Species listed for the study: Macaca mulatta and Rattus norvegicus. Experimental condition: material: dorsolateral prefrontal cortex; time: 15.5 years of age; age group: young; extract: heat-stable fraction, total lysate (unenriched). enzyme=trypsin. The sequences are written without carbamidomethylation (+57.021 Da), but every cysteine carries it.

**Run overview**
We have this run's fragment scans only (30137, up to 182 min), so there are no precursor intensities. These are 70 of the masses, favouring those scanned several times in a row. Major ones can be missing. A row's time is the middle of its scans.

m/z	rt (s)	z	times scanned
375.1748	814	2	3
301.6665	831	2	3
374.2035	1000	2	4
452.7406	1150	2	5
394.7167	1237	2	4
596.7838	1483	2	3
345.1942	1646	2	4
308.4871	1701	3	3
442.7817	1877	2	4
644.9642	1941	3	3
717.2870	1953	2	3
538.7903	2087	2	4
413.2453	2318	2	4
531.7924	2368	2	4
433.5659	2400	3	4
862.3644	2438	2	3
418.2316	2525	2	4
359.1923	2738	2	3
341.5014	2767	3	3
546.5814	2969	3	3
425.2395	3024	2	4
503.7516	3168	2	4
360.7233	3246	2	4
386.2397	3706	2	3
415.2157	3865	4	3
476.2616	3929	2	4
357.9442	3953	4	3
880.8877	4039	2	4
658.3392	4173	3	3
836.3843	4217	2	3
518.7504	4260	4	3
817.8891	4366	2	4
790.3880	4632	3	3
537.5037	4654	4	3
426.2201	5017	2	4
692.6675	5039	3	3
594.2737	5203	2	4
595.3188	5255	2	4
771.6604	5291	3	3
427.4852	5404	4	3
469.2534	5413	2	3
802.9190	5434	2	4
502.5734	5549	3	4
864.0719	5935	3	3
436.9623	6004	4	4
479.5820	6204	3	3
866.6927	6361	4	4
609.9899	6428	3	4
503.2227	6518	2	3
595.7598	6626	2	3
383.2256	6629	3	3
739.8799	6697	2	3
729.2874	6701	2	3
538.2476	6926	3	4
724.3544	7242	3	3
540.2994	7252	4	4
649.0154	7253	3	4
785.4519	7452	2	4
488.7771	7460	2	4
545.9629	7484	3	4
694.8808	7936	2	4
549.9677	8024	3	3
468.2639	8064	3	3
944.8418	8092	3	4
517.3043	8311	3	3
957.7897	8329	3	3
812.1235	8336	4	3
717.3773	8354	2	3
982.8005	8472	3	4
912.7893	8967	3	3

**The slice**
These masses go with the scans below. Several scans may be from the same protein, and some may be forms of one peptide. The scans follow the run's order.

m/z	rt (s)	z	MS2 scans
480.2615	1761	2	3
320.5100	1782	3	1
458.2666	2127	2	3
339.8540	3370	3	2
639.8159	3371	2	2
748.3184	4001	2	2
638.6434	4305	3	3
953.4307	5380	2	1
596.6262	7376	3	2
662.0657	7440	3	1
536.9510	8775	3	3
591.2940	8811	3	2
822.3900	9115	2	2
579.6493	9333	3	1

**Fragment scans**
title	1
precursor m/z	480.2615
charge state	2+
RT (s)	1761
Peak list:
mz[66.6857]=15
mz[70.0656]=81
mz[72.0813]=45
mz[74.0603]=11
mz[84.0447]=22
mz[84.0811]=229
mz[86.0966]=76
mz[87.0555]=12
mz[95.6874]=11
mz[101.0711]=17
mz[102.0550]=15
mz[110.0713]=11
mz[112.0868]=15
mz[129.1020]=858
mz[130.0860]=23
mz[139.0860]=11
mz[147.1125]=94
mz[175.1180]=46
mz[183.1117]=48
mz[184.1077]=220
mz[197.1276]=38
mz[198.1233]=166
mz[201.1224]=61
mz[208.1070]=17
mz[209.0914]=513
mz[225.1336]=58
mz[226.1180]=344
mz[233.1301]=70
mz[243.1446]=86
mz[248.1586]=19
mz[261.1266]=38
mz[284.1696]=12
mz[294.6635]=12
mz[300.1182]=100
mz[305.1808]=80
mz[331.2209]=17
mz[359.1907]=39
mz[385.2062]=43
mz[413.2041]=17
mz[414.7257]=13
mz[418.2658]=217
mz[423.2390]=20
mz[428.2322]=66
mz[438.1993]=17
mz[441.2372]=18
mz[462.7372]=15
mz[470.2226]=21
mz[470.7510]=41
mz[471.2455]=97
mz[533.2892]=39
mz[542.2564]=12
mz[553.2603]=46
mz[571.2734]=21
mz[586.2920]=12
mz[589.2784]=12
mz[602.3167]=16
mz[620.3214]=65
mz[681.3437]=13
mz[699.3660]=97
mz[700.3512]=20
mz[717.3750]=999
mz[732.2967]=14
Assigned peaks:
y7	717.38
y1-H2O	129.10
b2-NH3	226.12
immonium K-NH3	84.08
y4	418.27
PSD internal	300.12
y7-H2O	699.37
y1	147.11
b2	243.14
immonium P	70.07
y3	305.18
immonium L/I	86.10
y6	620.32
y4-NH3 2+	201.12
b2-H2O	225.13
y7 2+	359.19
y5	533.29
y1-NH3	130.09
PSDLGT internal	571.27
PSDLG internal	470.22
y7-NH3	700.35
y8 2+	423.24
y2	248.16
PSDL internal	413.20
y6-H2O	602.32
y8-NH3 2+	414.73
b5	542.26
a1	87.06
immonium T	74.06
Best candidate: NKPSDLGTK, 99%
Protein: Stress-induced-phosphoprotein 1 (STIP1, H9Z4N7)

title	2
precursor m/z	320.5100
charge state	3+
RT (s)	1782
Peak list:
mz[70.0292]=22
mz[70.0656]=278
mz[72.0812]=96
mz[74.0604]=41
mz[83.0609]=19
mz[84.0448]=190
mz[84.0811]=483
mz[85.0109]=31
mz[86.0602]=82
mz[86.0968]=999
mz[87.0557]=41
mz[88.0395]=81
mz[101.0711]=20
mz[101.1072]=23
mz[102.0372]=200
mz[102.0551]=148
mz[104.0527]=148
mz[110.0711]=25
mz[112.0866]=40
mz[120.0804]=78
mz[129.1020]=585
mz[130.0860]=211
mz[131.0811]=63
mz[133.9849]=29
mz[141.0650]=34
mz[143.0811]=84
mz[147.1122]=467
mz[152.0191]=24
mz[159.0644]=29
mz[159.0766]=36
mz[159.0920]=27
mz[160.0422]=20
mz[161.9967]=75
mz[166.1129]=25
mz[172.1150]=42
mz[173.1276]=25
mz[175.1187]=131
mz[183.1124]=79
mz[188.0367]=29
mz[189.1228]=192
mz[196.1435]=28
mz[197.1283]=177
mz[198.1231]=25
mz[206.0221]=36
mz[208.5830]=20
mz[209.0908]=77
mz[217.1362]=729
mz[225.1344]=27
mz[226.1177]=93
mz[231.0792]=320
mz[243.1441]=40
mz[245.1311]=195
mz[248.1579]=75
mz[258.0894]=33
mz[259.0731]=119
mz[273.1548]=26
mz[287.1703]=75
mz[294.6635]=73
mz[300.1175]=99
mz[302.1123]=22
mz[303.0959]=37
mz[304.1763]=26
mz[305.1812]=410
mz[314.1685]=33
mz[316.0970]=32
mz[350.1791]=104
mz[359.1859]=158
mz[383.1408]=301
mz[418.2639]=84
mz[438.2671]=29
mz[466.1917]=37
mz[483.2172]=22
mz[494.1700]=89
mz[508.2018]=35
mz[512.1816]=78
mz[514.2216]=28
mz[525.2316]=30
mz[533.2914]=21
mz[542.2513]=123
The same neutral mass as scan 1, at another charge and at about the same time. Shared peaks include scan 1's b2, b5, y1, y2, y3, y4, y5 and y7 2+.
Assigned peaks:
immonium L/I	86.10
y1-H2O	129.10
immonium K-NH3	84.08
y1	147.11
y3	305.18
immonium P	70.07
y1-NH3	130.09
y7 2+	359.19
b5	542.25
PSD internal	300.12
b2-NH3	226.12
y4	418.26
immonium D	88.04
y3-H2O	287.17
y2	248.16
y1 2+	74.06
a1	87.06
b2	243.14
b5-NH3	525.23
b2-H2O	225.13
immonium K	101.11
y5	533.29
Best candidate: NKPSDLGTK, 99%
Protein: Stress-induced-phosphoprotein 1 (STIP1, H9Z4N7)

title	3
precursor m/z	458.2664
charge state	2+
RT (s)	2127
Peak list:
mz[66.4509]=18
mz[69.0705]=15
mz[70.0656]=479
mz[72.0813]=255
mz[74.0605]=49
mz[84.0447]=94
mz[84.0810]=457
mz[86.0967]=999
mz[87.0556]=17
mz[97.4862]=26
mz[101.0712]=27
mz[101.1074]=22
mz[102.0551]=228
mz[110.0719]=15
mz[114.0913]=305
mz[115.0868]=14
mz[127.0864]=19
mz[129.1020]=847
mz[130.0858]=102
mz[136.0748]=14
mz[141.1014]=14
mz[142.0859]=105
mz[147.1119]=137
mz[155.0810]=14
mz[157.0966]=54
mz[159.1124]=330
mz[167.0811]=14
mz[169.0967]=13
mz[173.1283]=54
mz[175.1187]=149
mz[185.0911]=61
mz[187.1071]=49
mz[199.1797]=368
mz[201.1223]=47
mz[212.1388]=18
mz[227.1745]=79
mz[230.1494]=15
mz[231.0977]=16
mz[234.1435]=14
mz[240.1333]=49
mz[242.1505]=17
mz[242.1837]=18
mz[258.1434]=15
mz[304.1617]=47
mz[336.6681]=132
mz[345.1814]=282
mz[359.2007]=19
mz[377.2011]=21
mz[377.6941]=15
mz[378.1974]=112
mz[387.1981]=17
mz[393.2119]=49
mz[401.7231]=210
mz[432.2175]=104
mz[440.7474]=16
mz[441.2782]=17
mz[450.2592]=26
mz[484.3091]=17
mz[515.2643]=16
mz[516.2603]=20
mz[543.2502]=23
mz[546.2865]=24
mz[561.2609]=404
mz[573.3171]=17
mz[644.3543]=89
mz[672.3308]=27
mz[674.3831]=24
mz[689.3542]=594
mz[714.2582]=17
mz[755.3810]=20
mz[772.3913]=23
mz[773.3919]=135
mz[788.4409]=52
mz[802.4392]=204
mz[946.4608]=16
Assigned peaks:
immonium L/I	86.10
y5	689.35
immonium K-NH3	84.08
y4	561.26
a2	199.18
y5 2+	345.18
immonium E	102.06
y6 2+	401.72
y6	802.44
y1	175.12
y5-NH3 2+	336.67
y3	432.22
immonium E-H2O	84.04
b2	227.17
KE-H2O internal	240.13
y6-NH3 2+	393.21
y2	304.16
y5-NH3	672.33
immonium Q	101.07
y4-H2O	543.25
immonium K	101.11
LK internal	242.18
b4	484.31
KE internal	258.14
KE-CO internal	230.15
b4-NH3 2+	234.14
Best candidate: ILKEQER, 99%
Protein: Stress-induced-phosphoprotein 1 (STIP1, H9Z4N7)

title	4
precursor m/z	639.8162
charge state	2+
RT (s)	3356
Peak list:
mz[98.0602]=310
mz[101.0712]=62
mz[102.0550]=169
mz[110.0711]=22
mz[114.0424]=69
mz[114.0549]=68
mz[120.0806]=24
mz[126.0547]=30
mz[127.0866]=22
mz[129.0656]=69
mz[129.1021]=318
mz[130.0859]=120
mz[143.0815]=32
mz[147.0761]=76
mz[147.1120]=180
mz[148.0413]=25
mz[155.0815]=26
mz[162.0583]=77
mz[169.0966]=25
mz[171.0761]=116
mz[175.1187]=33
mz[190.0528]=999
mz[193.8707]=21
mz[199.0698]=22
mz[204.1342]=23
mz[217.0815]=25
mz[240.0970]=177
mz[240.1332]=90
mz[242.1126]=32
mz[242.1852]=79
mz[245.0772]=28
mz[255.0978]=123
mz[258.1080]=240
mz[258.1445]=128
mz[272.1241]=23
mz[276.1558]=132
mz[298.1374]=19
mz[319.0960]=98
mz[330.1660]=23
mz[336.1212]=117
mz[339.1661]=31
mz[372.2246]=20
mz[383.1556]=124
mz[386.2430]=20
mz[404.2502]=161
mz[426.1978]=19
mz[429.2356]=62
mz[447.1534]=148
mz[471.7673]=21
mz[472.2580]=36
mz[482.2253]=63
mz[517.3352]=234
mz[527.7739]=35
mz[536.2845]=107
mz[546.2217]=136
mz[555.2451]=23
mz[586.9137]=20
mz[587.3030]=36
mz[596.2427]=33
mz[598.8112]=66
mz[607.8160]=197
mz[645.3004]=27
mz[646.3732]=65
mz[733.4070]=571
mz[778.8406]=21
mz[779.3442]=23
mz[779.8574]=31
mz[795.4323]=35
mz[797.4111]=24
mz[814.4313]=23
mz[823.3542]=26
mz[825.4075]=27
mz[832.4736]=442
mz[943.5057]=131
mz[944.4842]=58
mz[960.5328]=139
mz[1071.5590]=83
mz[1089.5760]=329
Assigned peaks:
b1	190.05
y6	733.41
y7	832.47
y9	1089.58
y1-H2O	129.10
EQ internal	258.11
y4	517.34
parent-CH4SO 2+	607.82
y1	147.11
EQ-H2O internal	240.10
immonium E	102.06
y3	404.25
b3	447.15
y8	960.53
b4	546.22
y2	276.16
y8-NH3	943.51
y2-H2O	258.14
b3-CH4SO	383.16
b2-CH4SO	255.10
y1-NH3	130.09
y9-H2O 2+	536.28
b2	319.10
y9-H2O	1071.56
LK internal	242.19
a1	162.06
y5	646.37
b4-CH4SO	482.23
VSEL internal	429.24
immonium Q	101.07
y8-NH3 2+	472.26
SE internal	217.08
SEL internal	330.17
SE-H2O internal	199.07
y8-H2O 2+	471.77
y3-H2O	386.24
Best candidate: [Acetyl]-M[Oxidation]EQVSELKEK, 99%
Protein: Stress-induced-phosphoprotein 1 (STIP1, H9Z4N7)

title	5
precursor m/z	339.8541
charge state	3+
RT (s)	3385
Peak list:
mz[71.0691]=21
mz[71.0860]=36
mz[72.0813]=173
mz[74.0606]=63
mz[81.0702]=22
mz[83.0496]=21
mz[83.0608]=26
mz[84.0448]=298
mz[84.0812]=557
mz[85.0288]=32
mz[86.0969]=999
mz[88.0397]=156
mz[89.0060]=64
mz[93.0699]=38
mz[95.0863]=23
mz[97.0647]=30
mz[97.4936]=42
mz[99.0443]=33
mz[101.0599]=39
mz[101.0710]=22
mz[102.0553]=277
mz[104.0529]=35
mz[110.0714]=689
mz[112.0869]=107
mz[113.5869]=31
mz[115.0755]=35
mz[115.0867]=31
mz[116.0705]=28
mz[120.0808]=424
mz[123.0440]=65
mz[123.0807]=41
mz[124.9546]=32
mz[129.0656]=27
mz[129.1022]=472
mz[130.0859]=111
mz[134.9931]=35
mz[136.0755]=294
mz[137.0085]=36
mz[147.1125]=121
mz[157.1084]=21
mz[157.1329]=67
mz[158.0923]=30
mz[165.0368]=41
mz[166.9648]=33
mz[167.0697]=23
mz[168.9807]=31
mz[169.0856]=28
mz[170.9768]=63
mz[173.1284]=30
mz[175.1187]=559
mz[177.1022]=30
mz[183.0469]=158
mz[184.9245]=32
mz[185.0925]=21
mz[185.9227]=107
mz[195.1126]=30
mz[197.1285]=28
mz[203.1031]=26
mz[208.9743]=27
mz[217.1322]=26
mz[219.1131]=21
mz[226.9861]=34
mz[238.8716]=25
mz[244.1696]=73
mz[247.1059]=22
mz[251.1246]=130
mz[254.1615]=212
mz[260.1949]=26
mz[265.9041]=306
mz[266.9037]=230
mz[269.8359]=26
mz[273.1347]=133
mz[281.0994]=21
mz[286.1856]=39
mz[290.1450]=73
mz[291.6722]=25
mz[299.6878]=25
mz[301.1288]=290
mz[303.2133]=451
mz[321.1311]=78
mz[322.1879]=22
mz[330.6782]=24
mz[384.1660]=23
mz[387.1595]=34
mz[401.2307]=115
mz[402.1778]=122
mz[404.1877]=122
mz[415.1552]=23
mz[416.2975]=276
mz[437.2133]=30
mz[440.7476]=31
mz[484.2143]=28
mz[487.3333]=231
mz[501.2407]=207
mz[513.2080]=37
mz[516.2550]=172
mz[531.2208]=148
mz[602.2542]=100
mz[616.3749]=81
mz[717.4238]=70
Assigned peaks:
immonium L/I	86.10
immonium H	110.07
y1	175.12
immonium K-NH3	84.08
y2	303.21
immonium E-H2O	84.04
immonium Y	136.08
b2	301.13
immonium E	102.06
y3	416.30
y4	487.33
b4	531.22
a2	273.13
b3	402.18
immonium R-NH3	112.09
b5	602.25
y5	616.37
y4 2+	244.17
y6	717.42
immonium T	74.06
y2-NH3	286.19
b4-H2O	513.21
y7 2+	440.75
y1-NH3	158.09
y5-H2O 2+	299.69
b3-H2O	384.17
y1-H2O	157.11
Best candidate: HYTEAIKR, 99%
Protein: Stress-induced-phosphoprotein 1 (STIP1, H9Z4N7)
Probable co-eluting peptide: RPFDPNDR, 3+, precursor 339.50. Ions: b2 254.16, y2 290.15, b3 401.23, y3 404.19, y4 501.24, b4 516.26

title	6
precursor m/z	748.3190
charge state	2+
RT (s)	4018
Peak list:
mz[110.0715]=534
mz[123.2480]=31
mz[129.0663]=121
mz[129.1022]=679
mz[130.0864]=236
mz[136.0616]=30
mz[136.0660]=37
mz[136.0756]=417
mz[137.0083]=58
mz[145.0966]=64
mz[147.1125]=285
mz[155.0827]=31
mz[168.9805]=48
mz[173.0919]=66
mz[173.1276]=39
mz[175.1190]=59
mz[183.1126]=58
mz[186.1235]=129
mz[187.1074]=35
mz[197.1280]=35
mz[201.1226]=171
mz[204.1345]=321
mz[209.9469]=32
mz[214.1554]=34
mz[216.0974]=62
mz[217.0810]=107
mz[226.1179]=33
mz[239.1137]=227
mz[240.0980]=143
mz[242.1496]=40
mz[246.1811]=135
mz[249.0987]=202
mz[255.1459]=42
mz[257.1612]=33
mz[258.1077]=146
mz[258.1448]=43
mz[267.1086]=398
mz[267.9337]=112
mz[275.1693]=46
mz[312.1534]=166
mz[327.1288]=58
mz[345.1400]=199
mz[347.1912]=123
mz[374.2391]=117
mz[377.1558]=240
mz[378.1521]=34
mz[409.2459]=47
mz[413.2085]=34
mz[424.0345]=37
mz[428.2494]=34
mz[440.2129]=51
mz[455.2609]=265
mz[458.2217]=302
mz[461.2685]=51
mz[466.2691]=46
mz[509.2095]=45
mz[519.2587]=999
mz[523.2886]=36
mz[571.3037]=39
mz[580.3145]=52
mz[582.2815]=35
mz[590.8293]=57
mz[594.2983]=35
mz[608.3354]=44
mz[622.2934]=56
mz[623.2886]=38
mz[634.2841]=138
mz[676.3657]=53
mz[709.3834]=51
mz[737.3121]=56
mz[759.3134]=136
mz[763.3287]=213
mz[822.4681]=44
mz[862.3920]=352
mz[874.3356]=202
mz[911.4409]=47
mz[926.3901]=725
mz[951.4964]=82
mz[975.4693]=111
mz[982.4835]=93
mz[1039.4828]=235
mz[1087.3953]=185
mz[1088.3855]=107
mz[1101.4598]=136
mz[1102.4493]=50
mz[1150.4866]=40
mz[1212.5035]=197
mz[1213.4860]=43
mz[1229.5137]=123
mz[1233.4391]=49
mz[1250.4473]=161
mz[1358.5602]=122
Assigned peaks: no assignments
Best candidate: none found
Seems to contain ions of: LSEQIYEDPM[Oxidation]QK, 2+, precursor 748.85. Ions: y1 147.11, b2 201.12, y2 275.17, b4 458.22, y4 519.26, y5 634.28, y6 763.33, y7 926.39, y8 1039.48

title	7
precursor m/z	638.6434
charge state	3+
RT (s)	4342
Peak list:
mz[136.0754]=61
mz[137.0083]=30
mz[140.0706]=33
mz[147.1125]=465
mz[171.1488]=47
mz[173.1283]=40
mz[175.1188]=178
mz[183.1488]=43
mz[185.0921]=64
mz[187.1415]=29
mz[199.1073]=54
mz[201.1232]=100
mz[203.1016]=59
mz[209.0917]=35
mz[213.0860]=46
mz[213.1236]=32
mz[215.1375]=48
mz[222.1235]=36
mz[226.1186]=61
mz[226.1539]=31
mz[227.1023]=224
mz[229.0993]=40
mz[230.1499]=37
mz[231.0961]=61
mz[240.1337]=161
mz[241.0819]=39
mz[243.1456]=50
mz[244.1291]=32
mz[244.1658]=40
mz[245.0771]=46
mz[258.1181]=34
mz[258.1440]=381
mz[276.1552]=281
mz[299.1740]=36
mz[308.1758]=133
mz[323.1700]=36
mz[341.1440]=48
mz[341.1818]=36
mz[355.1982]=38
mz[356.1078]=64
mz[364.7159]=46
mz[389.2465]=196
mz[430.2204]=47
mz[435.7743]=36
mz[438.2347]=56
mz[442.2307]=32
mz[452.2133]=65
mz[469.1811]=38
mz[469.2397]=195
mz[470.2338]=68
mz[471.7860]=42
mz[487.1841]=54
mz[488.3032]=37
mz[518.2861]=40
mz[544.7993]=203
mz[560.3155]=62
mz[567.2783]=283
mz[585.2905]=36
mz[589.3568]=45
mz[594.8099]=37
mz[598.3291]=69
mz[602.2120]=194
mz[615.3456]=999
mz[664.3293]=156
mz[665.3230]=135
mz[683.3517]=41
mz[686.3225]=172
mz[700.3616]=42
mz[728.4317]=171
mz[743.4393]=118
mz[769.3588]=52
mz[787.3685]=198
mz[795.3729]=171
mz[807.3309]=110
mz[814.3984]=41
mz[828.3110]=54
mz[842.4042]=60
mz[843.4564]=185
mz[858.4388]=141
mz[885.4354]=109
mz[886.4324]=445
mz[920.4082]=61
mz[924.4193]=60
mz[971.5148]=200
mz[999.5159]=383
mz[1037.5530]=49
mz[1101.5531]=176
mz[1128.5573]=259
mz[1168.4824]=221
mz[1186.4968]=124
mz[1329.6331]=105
Assigned peaks:
y5	615.35
y1	147.11
b5-H2O	567.28
PE internal	227.10
b10-H2O	1168.48
y3	389.25
PENK internal	469.24
PMEED internal	602.21
y7	843.46
y9	1101.55
y6	728.43
b7-H2O	795.37
b6-H2O	664.33
y11 2+	665.32
y5 2+	308.18
b10	1186.50
y11	1329.63
y5-NH3	598.33
b2	231.10
y14 2+	842.40
b8-H2O	924.42
a2	203.10
b4-H2O	438.23
EPME internal	487.18
PE-CO internal	199.11
y13-H2O 2+	769.36
NK internal	243.15
PEN internal	341.14
ED internal	245.08
b2-H2O	213.09
y6 2+	364.72
y4	518.29
PM internal	229.10
KPE internal	355.20
TK internal	230.15
b5	585.29
y5-H2O 2+	299.17
b3-H2O	341.18
PE-H2O internal	209.09
KP internal	226.15
Best candidate: ETKPEPMEEDLPENKK, 99%
Protein: Stress-induced-phosphoprotein 1 (STIP1, H9Z4N7)

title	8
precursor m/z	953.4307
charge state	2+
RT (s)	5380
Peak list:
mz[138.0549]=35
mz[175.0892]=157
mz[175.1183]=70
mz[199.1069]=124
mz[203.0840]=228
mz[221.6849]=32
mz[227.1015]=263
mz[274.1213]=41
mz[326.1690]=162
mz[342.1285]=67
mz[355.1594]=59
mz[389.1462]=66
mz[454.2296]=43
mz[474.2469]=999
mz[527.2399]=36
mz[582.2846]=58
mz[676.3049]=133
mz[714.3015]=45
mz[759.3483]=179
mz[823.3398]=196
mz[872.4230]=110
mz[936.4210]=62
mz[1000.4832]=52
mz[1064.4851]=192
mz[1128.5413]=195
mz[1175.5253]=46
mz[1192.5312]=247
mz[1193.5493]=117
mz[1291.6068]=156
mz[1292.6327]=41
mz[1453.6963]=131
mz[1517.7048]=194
Assigned peaks:
y4	474.25
PE internal	227.10
y10	1192.53
b2	203.08
y7	823.34
y10-CH4SO	1128.54
y13	1517.70
y9	1064.49
y13 2+	759.35
PEV internal	326.17
a2	175.09
y11	1291.61
y6	676.30
y13-CH4SO	1453.70
PE-CO internal	199.11
y8-CH4SO	872.42
y1	175.12
DPE internal	342.13
b4	389.15
y8	936.42
PEVQQ internal	582.28
y9-CH4SO	1000.48
y10-NH3	1175.53
b7	714.30
PEVQ internal	454.23
b3	274.12
Best candidate: AMADPEVQQIM[Oxidation]SDPAMR, 99%
Protein: Stress-induced-phosphoprotein 1 (STIP1, H9Z4N7)

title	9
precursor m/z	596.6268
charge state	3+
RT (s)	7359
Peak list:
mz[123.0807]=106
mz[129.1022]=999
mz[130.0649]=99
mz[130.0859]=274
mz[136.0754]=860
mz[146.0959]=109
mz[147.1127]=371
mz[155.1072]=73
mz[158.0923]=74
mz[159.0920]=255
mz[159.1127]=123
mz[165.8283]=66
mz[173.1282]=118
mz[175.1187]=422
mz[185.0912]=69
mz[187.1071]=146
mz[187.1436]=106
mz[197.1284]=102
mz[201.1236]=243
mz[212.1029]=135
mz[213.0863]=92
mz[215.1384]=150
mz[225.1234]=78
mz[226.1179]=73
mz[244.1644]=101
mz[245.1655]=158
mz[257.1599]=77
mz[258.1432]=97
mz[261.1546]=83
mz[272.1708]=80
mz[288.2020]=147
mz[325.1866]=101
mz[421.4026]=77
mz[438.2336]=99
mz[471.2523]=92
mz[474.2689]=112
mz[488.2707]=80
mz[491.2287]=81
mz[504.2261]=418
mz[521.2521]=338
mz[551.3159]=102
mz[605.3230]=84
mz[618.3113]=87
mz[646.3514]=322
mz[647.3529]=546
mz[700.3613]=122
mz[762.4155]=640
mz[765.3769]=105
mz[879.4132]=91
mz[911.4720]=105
Assigned peaks:
y1-H2O	129.10
immonium Y	136.08
y6	762.42
b4-NH3	504.23
y1	147.11
b4	521.25
y1-NH3	130.09
b6	765.38
y4	551.32
PNL internal	325.19
y3	438.23
y2-NH3	258.14
b7	879.41
b5	618.31
y2-H2O	257.16
Best candidate: KFMNPFNM[Oxidation]PNLYQK, 99%
Protein: Stress-induced-phosphoprotein 1 (STIP1, H9Z4N7)

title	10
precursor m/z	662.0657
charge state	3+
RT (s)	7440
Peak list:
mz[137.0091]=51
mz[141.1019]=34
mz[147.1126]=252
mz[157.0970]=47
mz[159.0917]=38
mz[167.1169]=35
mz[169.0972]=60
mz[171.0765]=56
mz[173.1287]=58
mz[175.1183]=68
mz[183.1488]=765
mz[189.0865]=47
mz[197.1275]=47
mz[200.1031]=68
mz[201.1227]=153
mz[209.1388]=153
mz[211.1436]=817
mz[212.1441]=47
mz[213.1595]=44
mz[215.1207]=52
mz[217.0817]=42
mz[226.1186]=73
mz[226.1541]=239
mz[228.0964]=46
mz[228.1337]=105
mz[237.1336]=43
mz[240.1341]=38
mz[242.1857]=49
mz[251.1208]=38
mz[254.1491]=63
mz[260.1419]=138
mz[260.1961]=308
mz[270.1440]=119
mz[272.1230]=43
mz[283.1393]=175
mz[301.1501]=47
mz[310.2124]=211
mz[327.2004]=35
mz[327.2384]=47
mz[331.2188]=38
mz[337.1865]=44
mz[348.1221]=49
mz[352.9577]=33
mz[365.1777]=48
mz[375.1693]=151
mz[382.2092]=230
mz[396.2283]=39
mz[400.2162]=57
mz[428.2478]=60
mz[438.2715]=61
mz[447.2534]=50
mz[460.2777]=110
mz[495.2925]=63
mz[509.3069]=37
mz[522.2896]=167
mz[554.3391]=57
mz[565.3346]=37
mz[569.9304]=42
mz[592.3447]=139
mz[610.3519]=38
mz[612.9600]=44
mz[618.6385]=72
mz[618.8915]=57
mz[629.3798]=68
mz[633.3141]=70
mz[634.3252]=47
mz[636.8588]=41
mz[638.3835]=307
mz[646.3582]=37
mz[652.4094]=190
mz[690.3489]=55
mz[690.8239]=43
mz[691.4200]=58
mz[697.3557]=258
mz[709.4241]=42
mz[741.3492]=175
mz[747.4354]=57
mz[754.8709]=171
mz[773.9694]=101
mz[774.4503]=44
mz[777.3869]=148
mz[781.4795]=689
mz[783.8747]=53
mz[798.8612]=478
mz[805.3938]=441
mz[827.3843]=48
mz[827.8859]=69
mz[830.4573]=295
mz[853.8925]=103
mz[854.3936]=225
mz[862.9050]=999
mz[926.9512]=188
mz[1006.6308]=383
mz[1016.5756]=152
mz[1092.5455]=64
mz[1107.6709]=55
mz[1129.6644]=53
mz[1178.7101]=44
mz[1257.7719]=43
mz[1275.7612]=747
Assigned peaks:
b2	211.14
a2	183.15
y12	1275.76
y7	781.48
y9	1006.63
y2	260.20
y12 2+	638.38
y1	147.11
b3	310.21
QAT-H2O internal	283.14
PPVLD internal	522.29
b6-H2O	592.34
PAT internal	270.14
y15 2+	773.97
y12-H2O 2+	629.38
PATPK internal	495.29
b4	438.27
b7-H2O	691.42
y10 2+	554.34
VQAT internal	400.22
y10	1107.67
y2-H2O	242.19
QAT internal	301.15
y11	1178.71
y12-H2O	1257.77
b7	709.42
b6	610.35
b5	509.31
TPK internal	327.20
Best candidate: PLVQATVPATPKPPVLDLK, 99%
Protein: Cytochrome b-c1 complex subunit Rieske, mitochondrial (LOC700087, G7NLE4)

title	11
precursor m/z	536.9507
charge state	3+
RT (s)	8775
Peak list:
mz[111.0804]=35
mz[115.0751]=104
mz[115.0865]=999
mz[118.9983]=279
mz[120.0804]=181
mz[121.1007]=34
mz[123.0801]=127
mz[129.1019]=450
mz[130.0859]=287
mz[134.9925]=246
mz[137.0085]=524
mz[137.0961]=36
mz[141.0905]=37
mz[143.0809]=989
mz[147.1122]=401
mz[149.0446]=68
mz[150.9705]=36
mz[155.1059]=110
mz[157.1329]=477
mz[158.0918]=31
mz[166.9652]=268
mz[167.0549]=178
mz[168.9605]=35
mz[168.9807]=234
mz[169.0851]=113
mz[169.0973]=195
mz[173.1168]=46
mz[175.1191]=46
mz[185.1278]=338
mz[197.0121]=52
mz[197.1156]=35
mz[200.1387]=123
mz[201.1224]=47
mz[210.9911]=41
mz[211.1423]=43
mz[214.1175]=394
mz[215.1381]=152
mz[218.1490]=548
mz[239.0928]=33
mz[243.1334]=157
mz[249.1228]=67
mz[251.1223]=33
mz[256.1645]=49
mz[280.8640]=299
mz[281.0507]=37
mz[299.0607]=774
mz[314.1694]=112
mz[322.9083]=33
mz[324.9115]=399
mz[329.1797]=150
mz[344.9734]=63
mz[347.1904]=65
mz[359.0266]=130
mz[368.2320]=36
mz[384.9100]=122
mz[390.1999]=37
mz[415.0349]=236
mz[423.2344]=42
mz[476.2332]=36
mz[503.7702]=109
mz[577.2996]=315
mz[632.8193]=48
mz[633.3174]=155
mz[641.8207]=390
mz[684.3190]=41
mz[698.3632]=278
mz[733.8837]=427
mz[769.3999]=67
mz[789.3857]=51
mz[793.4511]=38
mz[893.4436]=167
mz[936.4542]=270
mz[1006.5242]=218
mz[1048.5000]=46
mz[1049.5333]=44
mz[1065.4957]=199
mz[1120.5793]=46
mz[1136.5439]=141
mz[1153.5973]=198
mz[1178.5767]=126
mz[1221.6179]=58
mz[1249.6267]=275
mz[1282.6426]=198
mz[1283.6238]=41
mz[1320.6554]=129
Assigned peaks:
a2	115.09
b2	143.08
y2	218.15
AL-CO internal	157.13
y1-H2O	129.10
y12 2+	733.88
y1	147.11
b3	214.12
y10 2+	641.82
AL internal	185.13
y9 2+	577.30
y1-NH3	130.09
y11 2+	698.36
y8	1006.52
y9	1153.60
y10	1282.64
immonium F	120.08
y7	893.44
LE internal	243.13
LE-CO internal	215.14
y3-H2O	329.18
y2-H2O	200.14
ALE internal	314.17
y8 2+	503.77
y13 2+	769.40
y3	347.19
AAL internal	256.16
y10-H2O 2+	632.82
y2-NH3	201.12
y6 2+	390.20
y4	476.23
Best candidate: AAALEFLNRFEEAK, 99%
Protein: Stress-induced-phosphoprotein 1 (STIP1, H9Z4N7)

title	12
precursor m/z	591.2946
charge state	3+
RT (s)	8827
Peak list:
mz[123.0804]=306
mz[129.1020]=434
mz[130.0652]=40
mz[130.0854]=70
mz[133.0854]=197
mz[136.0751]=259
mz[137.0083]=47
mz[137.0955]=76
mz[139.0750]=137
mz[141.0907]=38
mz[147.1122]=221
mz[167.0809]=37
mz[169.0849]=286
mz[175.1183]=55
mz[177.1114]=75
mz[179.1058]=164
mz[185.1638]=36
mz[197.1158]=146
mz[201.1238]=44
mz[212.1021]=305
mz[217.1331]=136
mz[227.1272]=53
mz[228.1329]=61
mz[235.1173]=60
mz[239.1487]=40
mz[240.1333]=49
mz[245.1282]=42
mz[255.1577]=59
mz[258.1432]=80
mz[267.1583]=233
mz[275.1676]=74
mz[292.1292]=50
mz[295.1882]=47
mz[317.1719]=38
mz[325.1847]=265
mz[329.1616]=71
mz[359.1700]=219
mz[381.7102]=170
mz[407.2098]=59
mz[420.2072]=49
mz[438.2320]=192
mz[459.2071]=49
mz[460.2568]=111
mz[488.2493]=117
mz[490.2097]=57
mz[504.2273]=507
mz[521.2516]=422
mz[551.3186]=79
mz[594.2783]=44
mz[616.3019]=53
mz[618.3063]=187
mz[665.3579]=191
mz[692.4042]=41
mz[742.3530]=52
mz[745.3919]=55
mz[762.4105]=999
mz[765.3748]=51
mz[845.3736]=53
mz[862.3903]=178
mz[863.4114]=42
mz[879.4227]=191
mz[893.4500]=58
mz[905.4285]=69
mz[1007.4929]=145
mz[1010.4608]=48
Against scan 9, this peptide measures about 16.00 Da lighter. The peaks in common include scan 9's b4, b5, b6, b7, y1, y3, y4 and y6.
Assigned peaks:
y6	762.41
b4-NH3	504.23
y1-H2O	129.10
b4	521.25
NP internal	212.10
PNL internal	325.18
immonium Y	136.08
y1	147.11
NPF internal	359.17
y3	438.23
y5	665.36
b7	879.42
b5	618.31
b7-NH3	862.39
y6 2+	381.71
y8	1007.49
PF-CO internal	217.13
PNLY internal	488.25
y2-NH3	258.14
y4	551.32
y2	275.17
y1-NH3	130.09
NL internal	228.13
b3	407.21
y7	893.45
FMNP internal	490.21
y6-NH3	745.39
PNLYQ internal	616.30
b6	765.37
YQ internal	292.13
b8	1010.46
PF internal	245.13
Best candidate: KFMNPFNMPNLYQK, 99%
Protein: Stress-induced-phosphoprotein 1 (STIP1, H9Z4N7)

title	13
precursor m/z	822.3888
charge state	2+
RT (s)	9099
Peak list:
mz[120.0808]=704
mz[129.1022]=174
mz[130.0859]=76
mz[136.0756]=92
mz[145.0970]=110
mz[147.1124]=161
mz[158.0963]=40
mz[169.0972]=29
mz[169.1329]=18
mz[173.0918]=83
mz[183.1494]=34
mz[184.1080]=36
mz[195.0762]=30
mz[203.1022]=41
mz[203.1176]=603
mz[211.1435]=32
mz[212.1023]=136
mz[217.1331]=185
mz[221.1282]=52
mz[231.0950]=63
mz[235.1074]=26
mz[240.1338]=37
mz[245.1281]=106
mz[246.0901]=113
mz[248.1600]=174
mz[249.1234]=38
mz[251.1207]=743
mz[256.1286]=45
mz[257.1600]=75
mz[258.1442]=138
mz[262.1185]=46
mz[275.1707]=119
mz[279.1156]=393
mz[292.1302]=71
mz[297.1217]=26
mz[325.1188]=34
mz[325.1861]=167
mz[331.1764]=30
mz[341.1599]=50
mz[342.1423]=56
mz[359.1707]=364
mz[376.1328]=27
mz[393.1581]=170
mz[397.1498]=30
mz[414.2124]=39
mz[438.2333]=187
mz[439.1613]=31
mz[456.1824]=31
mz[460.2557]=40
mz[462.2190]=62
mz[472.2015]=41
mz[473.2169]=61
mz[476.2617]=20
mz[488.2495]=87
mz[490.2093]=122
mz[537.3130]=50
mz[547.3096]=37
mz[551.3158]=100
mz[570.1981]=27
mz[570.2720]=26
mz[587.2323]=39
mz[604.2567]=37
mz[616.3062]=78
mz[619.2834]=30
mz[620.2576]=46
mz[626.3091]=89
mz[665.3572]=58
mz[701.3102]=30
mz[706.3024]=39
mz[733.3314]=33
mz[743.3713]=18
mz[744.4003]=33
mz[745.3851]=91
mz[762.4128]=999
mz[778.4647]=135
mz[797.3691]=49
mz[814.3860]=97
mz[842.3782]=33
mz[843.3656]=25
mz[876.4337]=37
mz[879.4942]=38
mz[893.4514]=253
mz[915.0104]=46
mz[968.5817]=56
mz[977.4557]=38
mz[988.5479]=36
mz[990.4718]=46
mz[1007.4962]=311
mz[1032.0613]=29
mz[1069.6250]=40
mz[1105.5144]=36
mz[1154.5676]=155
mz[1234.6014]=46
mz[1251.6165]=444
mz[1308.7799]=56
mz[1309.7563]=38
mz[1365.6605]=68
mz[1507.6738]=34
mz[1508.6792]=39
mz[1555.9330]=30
Against scan 12, this peptide measures about 128.10 Da lighter. Recurring here: that scan's y1, y2, y3, y4, y5, y6, y7 and y8. Shifted by that mass: that scan's b3 to 279.12 (b2 here), b4 to 393.16 (b3 here), b5 to 490.21 (b4 here).
Assigned peaks:
y6	762.41
a2	251.12
immonium F	120.08
y10	1251.62
b2	279.12
NPF internal	359.17
y8	1007.50
y7	893.45
y3	438.23
PF-CO internal	217.13
y1-H2O	129.10
b3	393.16
PNL internal	325.19
y1	147.11
y9	1154.57
y2-NH3	258.14
NP internal	212.10
b4	490.21
y2	275.17
MN internal	246.09
PF internal	245.13
y4	551.32
immonium Y	136.08
y6-NH3	745.39
y10 2+	626.31
PNLY internal	488.25
PNLYQ internal	616.31
y1-NH3	130.09
y2-H2O	257.16
YQ internal	292.13
y11	1365.66
a4	462.22
NPFN internal	473.22
y5	665.36
FN internal	262.12
y8-NH3	990.47
b5-NH3	620.26
b4-H2O	472.20
y7-NH3	876.43
NP-CO internal	184.11
PFNMPN internal	701.31
b3-NH3	376.13
Best candidate: FMNPFNMPNLYQK, 99%
Protein: Stress-induced-phosphoprotein 1 (STIP1, H9Z4N7)

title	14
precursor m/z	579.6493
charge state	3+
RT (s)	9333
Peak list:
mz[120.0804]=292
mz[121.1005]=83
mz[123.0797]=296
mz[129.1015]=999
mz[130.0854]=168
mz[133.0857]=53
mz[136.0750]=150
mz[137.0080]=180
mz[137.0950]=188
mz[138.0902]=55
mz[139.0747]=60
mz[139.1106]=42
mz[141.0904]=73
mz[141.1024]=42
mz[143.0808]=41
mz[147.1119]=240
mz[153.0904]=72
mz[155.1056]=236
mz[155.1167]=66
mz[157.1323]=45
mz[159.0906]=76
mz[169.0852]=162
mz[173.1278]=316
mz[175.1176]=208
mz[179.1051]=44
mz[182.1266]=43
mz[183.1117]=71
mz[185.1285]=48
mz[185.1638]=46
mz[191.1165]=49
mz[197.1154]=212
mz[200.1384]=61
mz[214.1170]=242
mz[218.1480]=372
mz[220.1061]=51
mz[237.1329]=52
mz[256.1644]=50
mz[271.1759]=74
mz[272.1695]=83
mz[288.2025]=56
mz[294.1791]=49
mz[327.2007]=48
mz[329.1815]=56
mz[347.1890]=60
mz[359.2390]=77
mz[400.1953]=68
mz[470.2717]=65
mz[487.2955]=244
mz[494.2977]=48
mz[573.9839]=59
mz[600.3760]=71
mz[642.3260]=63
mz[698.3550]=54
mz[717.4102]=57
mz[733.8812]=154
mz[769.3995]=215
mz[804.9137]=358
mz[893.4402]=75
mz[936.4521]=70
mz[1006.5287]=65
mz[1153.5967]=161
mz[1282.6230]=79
Compared with scan 11, the neutral mass is about 128.10 Da heavier. Recurring here: scan 11's y3, y7, y8, y9, y10, y11 2+, y12 2+ and y13 2+. Moved by the same mass: that scan's b2 to 271.18 (b3 here).
Assigned peaks:
y1-H2O	129.10
y2	218.15
y14 2+	804.91
immonium F	120.08
AAA internal	214.12
y1	147.11
y13 2+	769.40
y1-NH3	130.09
y9	1153.60
y12 2+	733.88
y10	1282.62
y7	893.44
b3	271.18
b2-NH3	183.11
y8	1006.53
b2	200.14
y3	347.19
y3-H2O	329.18
y11 2+	698.36
AAL internal	256.16
AAAL internal	327.20
b2-H2O	182.13
Best candidate: KAAALEFLNRFEEAK, 99%
Protein: Stress-induced-phosphoprotein 1 (STIP1, H9Z4N7)

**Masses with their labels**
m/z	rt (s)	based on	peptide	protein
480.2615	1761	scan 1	NKPSDLGTK	STIP1
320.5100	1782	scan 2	NKPSDLGTK	STIP1
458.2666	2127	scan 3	ILKEQER	STIP1
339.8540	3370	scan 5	HYTEAIKR	STIP1
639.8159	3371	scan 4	[Acetyl]-M[Oxidation]EQVSELKEK	STIP1
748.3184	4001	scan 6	no label	-
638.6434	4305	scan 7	ETKPEPMEEDLPENKK	STIP1
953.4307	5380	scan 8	AMADPEVQQIM[Oxidation]SDPAMR	STIP1
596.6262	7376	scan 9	KFMNPFNM[Oxidation]PNLYQK	STIP1
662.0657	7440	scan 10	PLVQATVPATPKPPVLDLK	Cytochrome b-c1 complex subunit Rieske, mitochondrial (G7NLE4)
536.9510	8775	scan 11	AAALEFLNRFEEAK	STIP1
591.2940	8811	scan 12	KFMNPFNMPNLYQK	STIP1
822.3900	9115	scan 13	FMNPFNMPNLYQK	STIP1
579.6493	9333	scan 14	KAAALEFLNRFEEAK	STIP1

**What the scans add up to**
- Scans 1, 2, 3, 4, 5, 7, 8, 9, 11, 12, 13 and 14: 10 peptides of Stress-induced-phosphoprotein 1 (STIP1, H9Z4N7). These scans cover residues 1-10, 78-92, 123-136, 161-169, 208-223, 345-351, 382-389 and 489-505 of its 543 residues.